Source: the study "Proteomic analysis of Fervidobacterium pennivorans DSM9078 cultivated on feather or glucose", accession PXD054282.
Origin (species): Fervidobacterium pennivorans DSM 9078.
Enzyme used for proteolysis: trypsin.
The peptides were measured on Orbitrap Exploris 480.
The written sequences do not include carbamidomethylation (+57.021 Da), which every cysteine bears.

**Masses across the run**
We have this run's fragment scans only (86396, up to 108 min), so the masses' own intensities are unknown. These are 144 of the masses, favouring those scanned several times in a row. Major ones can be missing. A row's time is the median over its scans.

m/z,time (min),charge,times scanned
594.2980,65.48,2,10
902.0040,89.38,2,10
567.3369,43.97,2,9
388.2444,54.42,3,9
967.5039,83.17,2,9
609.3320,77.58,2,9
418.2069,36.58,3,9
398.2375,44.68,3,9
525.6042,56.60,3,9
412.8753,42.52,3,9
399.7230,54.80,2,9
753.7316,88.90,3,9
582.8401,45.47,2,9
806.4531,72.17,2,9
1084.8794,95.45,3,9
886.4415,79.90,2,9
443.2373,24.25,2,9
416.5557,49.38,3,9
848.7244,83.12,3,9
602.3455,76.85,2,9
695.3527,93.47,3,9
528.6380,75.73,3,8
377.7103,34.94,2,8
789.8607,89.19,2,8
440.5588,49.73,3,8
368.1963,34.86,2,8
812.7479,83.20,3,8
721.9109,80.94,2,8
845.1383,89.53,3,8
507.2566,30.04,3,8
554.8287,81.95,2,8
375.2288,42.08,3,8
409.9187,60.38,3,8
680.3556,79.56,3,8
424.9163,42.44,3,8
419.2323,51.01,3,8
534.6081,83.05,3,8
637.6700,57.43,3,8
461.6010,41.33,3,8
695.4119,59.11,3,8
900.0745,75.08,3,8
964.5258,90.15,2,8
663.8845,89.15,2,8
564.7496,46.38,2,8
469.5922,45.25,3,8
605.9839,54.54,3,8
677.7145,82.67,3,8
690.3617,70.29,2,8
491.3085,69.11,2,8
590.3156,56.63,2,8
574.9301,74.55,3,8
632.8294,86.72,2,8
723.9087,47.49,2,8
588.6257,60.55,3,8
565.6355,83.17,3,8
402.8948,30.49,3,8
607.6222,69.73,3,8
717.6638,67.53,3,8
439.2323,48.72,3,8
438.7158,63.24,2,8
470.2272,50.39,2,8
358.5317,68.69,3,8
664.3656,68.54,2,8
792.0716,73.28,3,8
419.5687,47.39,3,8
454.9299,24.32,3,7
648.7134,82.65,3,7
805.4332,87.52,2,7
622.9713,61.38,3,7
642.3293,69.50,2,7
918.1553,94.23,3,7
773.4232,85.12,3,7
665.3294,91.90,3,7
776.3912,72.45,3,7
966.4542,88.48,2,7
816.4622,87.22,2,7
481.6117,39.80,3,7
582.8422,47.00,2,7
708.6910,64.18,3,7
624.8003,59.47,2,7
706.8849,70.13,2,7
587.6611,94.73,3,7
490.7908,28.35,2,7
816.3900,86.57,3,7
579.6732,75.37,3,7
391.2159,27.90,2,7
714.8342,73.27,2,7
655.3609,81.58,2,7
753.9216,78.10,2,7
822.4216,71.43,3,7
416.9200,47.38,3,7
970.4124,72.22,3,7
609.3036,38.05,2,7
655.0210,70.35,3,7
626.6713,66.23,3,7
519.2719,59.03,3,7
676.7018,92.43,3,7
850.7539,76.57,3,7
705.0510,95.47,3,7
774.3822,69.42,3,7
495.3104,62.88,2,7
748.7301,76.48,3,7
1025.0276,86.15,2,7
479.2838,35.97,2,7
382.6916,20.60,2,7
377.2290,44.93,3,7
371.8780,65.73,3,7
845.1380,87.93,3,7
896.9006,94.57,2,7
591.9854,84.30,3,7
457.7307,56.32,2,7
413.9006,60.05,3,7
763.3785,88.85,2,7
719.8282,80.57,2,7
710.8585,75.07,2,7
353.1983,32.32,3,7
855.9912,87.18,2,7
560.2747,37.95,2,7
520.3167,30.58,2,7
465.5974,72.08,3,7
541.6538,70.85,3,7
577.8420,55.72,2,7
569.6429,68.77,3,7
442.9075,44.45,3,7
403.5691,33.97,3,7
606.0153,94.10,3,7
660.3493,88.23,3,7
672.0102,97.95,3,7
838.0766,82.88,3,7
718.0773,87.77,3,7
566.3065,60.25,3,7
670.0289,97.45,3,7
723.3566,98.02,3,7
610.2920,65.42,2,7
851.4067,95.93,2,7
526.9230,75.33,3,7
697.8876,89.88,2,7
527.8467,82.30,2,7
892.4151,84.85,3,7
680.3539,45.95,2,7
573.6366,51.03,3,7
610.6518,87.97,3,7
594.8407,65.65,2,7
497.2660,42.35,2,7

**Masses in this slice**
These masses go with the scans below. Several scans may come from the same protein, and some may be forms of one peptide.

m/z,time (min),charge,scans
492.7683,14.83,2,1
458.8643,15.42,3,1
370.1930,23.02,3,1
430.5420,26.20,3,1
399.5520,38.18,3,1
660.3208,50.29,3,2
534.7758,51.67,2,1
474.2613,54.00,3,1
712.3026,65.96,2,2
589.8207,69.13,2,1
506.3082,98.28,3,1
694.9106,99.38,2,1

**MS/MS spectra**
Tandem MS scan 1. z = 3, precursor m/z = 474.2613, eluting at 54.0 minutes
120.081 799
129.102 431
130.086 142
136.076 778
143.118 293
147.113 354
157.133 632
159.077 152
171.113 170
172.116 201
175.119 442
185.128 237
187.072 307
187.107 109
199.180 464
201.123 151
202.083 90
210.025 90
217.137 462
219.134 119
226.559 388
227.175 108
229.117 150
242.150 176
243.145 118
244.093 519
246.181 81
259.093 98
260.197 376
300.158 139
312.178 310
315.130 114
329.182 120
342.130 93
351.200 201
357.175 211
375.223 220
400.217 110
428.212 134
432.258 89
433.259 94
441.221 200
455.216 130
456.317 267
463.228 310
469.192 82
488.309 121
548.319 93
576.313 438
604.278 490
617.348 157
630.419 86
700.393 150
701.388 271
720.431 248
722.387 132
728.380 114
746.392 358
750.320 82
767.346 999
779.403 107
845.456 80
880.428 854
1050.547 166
Fragment matches:
ion	m/z
y1 +K	147.113
y2 +L	260.197
y3 +D	375.223
y4 +I	488.309
y5 +E	617.348
y6 +E	746.392
y7 +V	845.456
b2 +NK	243.145
b4 +GY	463.228
b5 +I	576.313
y1-H2O	129.102
y1-NH3	130.086
y6-H2O	728.380
a5	548.319
imm Y	136.076
Best match: NKGYIVEEIDLK (almost certain)
Probably co-isolated: LADAGLLYYEHR (3+), giving y1 175.119, b2 185.128, y2 312.178, b5 428.212, y3 441.221, y5 767.346, y6 880.428

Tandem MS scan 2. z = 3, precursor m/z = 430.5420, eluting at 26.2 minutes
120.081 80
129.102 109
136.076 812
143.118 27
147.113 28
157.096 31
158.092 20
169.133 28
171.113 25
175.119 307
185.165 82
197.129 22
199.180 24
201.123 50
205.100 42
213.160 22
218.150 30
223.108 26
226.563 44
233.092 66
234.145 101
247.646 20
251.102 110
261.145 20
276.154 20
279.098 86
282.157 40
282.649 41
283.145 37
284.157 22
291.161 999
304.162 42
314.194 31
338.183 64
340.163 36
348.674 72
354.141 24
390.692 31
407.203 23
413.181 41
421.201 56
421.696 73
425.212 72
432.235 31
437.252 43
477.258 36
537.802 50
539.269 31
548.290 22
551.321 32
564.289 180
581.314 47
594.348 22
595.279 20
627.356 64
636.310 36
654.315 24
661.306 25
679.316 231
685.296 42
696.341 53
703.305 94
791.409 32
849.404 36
Fragment matches:
ion	m/z
y1 +R	175.119
y2 +Y	338.183
y3 +V	437.252
b3 +SEH	354.141
b6 +LGA	595.279
y1-NH3	158.092
imm Y	136.076
Best match: SEHLGAEEVYR (about even)

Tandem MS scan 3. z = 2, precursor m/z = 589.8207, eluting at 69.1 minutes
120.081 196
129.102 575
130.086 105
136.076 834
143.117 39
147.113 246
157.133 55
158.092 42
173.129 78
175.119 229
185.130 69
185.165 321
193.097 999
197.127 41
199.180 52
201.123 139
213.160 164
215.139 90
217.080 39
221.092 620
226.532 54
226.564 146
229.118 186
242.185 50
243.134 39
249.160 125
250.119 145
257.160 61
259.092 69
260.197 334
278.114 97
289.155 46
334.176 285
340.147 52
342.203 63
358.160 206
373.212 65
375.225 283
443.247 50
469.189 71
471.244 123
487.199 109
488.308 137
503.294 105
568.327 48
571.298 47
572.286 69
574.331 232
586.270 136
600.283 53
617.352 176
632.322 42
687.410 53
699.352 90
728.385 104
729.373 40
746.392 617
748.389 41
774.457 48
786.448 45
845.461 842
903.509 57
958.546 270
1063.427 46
Relative to scan 1, the neutral mass is about 242.14 Da lighter. The peaks in common include that scan's y1, y2, y3, y4, y5, y6 and y7. Shifted by that mass: that scan's b4 to 221.092 (b2 here), b5 to 334.176 (b3 here).
Fragment matches:
ion	m/z
y1 +K	147.113
y2 +L	260.197
y3 +D	375.225
y4 +I	488.308
y5 +E	617.352
y6 +E	746.392
y7 +V	845.461
y8 +I	958.546
b2 +GY	221.092
b3 +I	334.176
y1-H2O	129.102
y1-NH3	130.086
y2-H2O	242.185
y6-H2O	728.385
y6-NH3	729.373
a2	193.097
internal IV-CO	185.165
internal VE-CO	201.123
internal IV	213.160
internal EI-CO	215.139
internal VE	229.118
internal EI	243.134
internal EE	259.092
internal IVE	342.203
internal VEE	358.160
internal IVEE	471.244
imm Y	136.076
Best match: GYIVEEIDLK (almost certain)

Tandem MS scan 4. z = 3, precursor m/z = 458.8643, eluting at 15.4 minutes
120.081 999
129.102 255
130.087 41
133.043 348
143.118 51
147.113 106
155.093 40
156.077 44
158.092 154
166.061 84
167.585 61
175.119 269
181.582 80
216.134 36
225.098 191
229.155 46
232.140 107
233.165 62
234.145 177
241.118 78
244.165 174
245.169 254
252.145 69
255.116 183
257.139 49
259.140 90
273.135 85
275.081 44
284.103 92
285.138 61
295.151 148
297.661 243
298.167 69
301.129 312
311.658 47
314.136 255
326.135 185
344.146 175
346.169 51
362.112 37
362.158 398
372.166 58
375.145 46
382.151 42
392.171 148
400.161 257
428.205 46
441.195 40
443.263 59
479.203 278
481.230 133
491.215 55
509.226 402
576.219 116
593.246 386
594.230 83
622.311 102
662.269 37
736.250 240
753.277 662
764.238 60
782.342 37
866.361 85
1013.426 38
Fragment matches:
ion	m/z
y1 +R	175.119
y2 +G	232.140
y3 +C	392.171
y4 +S	479.203
y5 +N	593.246
y6 +C	753.277
y7 +I	866.361
y8 +F	1013.426
b2 +HS	225.098
b3 +H	362.158
b3^2	181.582
b4 +F	509.226
b4^2	255.116
b5 +I	622.311
b5^2	311.658
b6 +C	782.342
y1-NH3	158.092
y3-NH3	375.145
y5-NH3	576.219
y6-NH3	736.250
b3-H2O	344.146
b4-H2O	491.215
a4	481.230
internal CN	275.081
internal CNS	362.112
internal SHF	372.166
imm F	120.081
imm C(cam)	133.043
Best match: HSHFICNSCGR (almost certain)

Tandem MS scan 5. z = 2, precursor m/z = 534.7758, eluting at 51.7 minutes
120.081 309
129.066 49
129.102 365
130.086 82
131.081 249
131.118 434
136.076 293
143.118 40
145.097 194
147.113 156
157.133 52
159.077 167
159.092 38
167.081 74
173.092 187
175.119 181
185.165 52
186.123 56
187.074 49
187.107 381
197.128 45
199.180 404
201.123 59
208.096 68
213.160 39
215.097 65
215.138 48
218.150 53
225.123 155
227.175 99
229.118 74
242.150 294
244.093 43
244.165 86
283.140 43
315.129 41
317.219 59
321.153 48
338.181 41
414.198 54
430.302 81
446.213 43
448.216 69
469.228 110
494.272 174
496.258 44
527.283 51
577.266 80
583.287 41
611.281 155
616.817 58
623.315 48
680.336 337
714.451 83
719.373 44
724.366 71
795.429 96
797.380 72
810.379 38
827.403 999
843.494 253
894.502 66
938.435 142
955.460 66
Fragment matches:
ion	m/z
y1 +R	175.119
y2 +Y	338.181
y4 +GV	494.272
y5 +E	623.315
y6 +G	680.336
y7 +F	827.403
y8 +Q	955.460
b2 +LQ	242.150
y2-NH3	321.153
y7-NH3	810.379
y8-NH3	938.435
y8-H2O^2	469.228
b2-NH3	225.123
internal GEG	244.093
imm F	120.081
imm Y	136.076
Best match: LQFGEGVYR (almost certain)

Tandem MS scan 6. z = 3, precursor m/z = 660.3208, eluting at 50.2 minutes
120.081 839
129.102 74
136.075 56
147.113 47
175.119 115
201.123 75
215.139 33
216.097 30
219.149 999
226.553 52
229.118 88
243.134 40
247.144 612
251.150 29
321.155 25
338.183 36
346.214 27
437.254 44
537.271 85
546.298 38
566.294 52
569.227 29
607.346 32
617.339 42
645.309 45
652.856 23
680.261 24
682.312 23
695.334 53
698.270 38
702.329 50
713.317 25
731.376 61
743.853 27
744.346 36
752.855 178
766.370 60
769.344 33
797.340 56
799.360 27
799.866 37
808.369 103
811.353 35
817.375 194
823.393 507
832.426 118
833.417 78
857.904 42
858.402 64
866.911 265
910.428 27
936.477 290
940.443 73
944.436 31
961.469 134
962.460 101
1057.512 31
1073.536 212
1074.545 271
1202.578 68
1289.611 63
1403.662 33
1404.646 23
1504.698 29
Fragment matches:
ion	m/z
y1 +R	175.119
y2 +Y	338.183
y3 +V	437.254
y4 +E	566.294
y5 +E	695.334
y6 +A	766.370
y7 +G	823.393
y8 +L	936.477
y9 +H	1073.536
y9^2	537.271
y10 +E	1202.578
y11 +S	1289.611
y11^2	645.309
y12 +N	1403.662
y12^2	702.329
y13 +T	1504.698
y13^2	752.855
y14^2 +E	817.375
y15^2 +V	866.911
y16^2 +F	940.443
b2 +VF	247.144
b3 +V	346.214
y2-NH3	321.155
y13-H2O^2	743.853
y13-NH3^2	744.346
y14-H2O^2	808.369
y15-H2O^2	857.904
y15-NH3^2	858.402
a2	219.149
internal VE-CO	201.123
internal TN	216.097
internal VE	229.118
internal HL	251.150
imm F	120.081
imm Y	136.075
Best match: VFVETNSEHLGAEEVYR (almost certain)
Probably co-isolated: FVIETNAGNTVR (2+), giving y5 546.298, y6 617.339, y7 731.376, y8 832.426, y9 961.469, y10 1074.545

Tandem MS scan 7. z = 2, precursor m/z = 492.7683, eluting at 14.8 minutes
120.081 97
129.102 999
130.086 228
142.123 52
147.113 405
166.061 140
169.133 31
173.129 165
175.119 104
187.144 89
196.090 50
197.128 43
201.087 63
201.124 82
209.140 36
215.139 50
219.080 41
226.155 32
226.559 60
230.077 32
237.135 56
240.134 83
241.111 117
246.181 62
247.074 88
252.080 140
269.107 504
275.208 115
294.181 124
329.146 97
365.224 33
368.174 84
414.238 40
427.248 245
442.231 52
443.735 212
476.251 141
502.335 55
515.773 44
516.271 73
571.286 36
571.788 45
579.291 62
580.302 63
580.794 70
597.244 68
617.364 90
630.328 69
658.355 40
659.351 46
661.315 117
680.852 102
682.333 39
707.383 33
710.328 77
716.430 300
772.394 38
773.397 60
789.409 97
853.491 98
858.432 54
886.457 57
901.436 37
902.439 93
Fragment matches:
ion	m/z
y1 +K	147.113
y2 +K	275.208
y4 +NL	502.335
y5 +D	617.364
y6 +V	716.430
y7 +H	853.491
y7^2	427.248
b2 +MH	269.107
b3 +V	368.174
b5 +DN	597.244
b6 +L	710.328
y1-H2O	129.102
y1-NH3	130.086
a2	241.111
a6	682.333
internal VDN	329.146
internal VDNL	442.231
Best match: MHVDNLKK (almost certain)

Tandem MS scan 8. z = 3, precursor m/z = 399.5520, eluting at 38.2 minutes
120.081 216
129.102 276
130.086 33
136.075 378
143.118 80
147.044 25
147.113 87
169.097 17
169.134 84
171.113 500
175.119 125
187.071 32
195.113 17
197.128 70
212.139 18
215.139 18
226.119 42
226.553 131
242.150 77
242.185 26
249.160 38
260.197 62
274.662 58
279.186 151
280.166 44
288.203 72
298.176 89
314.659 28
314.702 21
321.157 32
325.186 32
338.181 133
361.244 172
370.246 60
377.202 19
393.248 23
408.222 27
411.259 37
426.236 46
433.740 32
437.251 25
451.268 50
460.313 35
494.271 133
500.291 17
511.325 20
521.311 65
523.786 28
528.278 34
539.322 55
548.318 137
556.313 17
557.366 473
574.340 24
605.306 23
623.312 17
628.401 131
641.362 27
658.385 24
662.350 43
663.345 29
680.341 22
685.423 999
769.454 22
Relative to scan 5, the neutral mass is about 128.10 Da heavier. Shared peaks include scan 5's y1, y2, y4, y5 and y6. Shifted by that mass: scan 5's b2 to 370.246 (b3 here).
Fragment matches:
ion	m/z
y1 +R	175.119
y2 +Y	338.181
y3 +V	437.251
y4 +G	494.271
y5 +E	623.312
y6 +G	680.341
b2 +KL	242.185
b3 +Q	370.246
b5 +FG	574.340
y2-NH3	321.157
y5-H2O	605.306
b4-NH3	500.291
imm F	120.081
imm Y	136.075
Best match: KLQFGEGVYR (almost certain)
Probably co-isolated: IGAPVTLK (2+), giving y1 147.113, b2 171.113, b3 242.150, y2 260.197, y3 361.244, y4 460.313, b6 539.322, y5 557.366, y6 628.401, y7 685.423

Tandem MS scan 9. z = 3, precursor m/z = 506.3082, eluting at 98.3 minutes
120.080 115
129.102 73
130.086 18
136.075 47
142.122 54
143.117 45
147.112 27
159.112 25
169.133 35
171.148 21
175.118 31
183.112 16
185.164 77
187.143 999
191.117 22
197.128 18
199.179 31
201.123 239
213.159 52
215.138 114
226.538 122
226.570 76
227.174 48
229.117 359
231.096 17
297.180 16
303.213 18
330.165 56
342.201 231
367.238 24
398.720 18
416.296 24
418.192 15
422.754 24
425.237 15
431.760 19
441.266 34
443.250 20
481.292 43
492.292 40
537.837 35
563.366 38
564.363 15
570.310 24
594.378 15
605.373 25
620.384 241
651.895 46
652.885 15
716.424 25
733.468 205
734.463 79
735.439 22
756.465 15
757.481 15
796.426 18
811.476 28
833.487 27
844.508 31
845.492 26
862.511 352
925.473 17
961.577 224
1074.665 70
Fragment matches:
ion	m/z
y1 +K	147.112
y2 +R	303.213
y3 +L	416.296
y4 +F	563.366
y5 +G	620.384
y6 +L	733.468
y6^2	367.238
y7 +E	862.511
y7^2	431.760
y8 +V	961.577
y8^2	481.292
y9 +L	1074.665
y9^2	537.837
y10^2 +L	594.378
y11^2 +D	651.895
b2 +TI	215.138
b3 +D	330.165
b4 +L	443.250
y1-H2O	129.102
y1-NH3	130.086
y7-H2O	844.508
y7-NH3	845.492
y7-H2O^2	422.754
b2-H2O	197.128
b4-H2O	425.237
a2	187.143
internal LV-CO	185.164
internal LL-CO	199.179
internal ID-CO	201.123
internal LV	213.159
internal LL	227.174
internal ID	229.117
internal IDL	342.201
internal DLLV	441.266
imm F	120.080
Best match: TIDLLVELGFLRK (almost certain)

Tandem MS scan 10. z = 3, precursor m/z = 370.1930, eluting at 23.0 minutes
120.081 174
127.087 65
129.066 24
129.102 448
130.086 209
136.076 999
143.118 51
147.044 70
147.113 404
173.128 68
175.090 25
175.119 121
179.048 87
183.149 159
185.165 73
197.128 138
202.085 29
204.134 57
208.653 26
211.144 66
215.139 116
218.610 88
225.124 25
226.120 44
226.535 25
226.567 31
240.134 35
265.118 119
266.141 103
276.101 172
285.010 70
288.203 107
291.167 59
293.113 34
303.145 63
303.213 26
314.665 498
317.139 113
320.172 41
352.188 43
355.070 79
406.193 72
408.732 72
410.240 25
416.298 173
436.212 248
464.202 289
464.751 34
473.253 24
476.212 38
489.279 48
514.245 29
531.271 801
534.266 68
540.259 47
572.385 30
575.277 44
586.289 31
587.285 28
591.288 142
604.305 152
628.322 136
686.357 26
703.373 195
Fragment matches:
ion	m/z
y1 +K	147.113
y2 +G	204.134
y4 +RE	489.279
y5 +D	604.305
y6 +V	703.373
y6^2	352.188
y7^2 +L	408.732
y8^2 +E	473.253
b2 +YE	293.113
b3 +L	406.193
y1-H2O	129.102
y1-NH3	130.086
y5-H2O	586.289
a2	265.118
imm Y	136.076
Best match: YELVDREGK (almost certain)
Probably co-isolated: YRVDGVLRK (3+), giving y2 303.213, b2 320.172, y3 416.298, b4 534.266, y5 572.385, b5 591.288

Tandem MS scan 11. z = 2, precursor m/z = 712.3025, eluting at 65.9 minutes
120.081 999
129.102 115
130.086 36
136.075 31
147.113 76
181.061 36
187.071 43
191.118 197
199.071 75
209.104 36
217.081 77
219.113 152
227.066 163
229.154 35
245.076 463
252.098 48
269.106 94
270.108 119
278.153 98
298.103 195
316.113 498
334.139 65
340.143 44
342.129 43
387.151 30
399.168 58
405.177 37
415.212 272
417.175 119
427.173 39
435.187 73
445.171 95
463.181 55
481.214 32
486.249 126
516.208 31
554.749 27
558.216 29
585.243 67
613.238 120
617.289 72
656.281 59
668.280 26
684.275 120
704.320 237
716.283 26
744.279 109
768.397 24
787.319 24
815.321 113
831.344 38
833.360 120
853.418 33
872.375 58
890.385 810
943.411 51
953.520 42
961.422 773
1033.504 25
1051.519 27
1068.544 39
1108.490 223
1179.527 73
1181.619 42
Fragment matches: no assignments
Best match: none found

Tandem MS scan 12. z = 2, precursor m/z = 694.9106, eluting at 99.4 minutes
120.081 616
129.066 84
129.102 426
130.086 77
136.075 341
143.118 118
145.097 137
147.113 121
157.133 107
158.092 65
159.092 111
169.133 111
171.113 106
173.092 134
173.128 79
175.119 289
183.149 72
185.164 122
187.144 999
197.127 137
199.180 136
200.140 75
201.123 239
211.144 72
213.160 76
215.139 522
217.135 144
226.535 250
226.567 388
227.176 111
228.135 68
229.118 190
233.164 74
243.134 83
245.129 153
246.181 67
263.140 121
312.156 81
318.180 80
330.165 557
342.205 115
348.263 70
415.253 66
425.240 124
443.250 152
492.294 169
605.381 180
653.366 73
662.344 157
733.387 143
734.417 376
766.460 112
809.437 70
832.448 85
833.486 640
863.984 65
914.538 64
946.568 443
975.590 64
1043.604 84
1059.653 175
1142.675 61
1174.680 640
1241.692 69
Compared with scan 9, this peptide measures about 128.10 Da lighter. Shared peaks include that scan's b2, b3 and b4. Shifted by that mass: that scan's y2 to 175.119 (y1 here), y5 to 492.294 (y4 here), y6 to 605.381 (y5 here), y7 to 734.417 (y6 here), y8 to 833.486 (y7 here).
Fragment matches:
ion	m/z
y1 +R	175.119
y4 +GFL	492.294
y5 +L	605.381
y6 +E	734.417
y7 +V	833.486
y8 +L	946.568
y9 +L	1059.653
y10 +D	1174.680
b2 +TI	215.139
b3 +D	330.165
b4 +L	443.250
y1-NH3	158.092
b2-H2O	197.127
b3-H2O	312.156
b4-H2O	425.240
a2	187.144
a4	415.253
internal LG-CO	143.118
internal LG	171.113
internal LV-CO	185.164
internal LL-CO	199.180
internal ID-CO	201.123
internal LV	213.160
internal LL	227.176
internal ID	229.118
internal EL	243.134
internal LGF	318.180
internal IDL	342.205
imm F	120.081
Best match: TIDLLVELGFLR (almost certain)

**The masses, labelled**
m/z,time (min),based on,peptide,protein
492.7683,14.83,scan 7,MHVDNLKK,Fe2+/Zn2+ uptake regulation protein (H9UC05)
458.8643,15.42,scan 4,HSHFICNSCGR,Fe2+/Zn2+ uptake regulation protein (H9UC05)
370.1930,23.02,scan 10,YELVDREGK,Fe2+/Zn2+ uptake regulation protein (H9UC05)
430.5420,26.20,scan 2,SEHLGAEEVYR (uncertain),"Fe2+/Zn2+ uptake regulation protein (H9UC05), if the peptide is right"
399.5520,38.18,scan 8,KLQFGEGVYR,Fe2+/Zn2+ uptake regulation protein (H9UC05)
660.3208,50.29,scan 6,VFVETNSEHLGAEEVYR,Fe2+/Zn2+ uptake regulation protein (H9UC05)
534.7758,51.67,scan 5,LQFGEGVYR,Fe2+/Zn2+ uptake regulation protein (H9UC05)
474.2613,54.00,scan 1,NKGYIVEEIDLK,Fe2+/Zn2+ uptake regulation protein (H9UC05)
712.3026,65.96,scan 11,no label,-
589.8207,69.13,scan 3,GYIVEEIDLK,Fe2+/Zn2+ uptake regulation protein (H9UC05)
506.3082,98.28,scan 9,TIDLLVELGFLRK,Fe2+/Zn2+ uptake regulation protein (H9UC05)
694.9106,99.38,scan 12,TIDLLVELGFLR,Fe2+/Zn2+ uptake regulation protein (H9UC05)

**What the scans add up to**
- Scans 1, 3, 4, 5, 6, 7, 8, 9, 10 and 12: 10 peptides of Fe2+/Zn2+ uptake regulation protein (Ferpe_0938, H9UC05). These scans cover residues 1-8, 27-43, 60-101 and 124-135 of its 146 residues. Scan 2 may belong here too.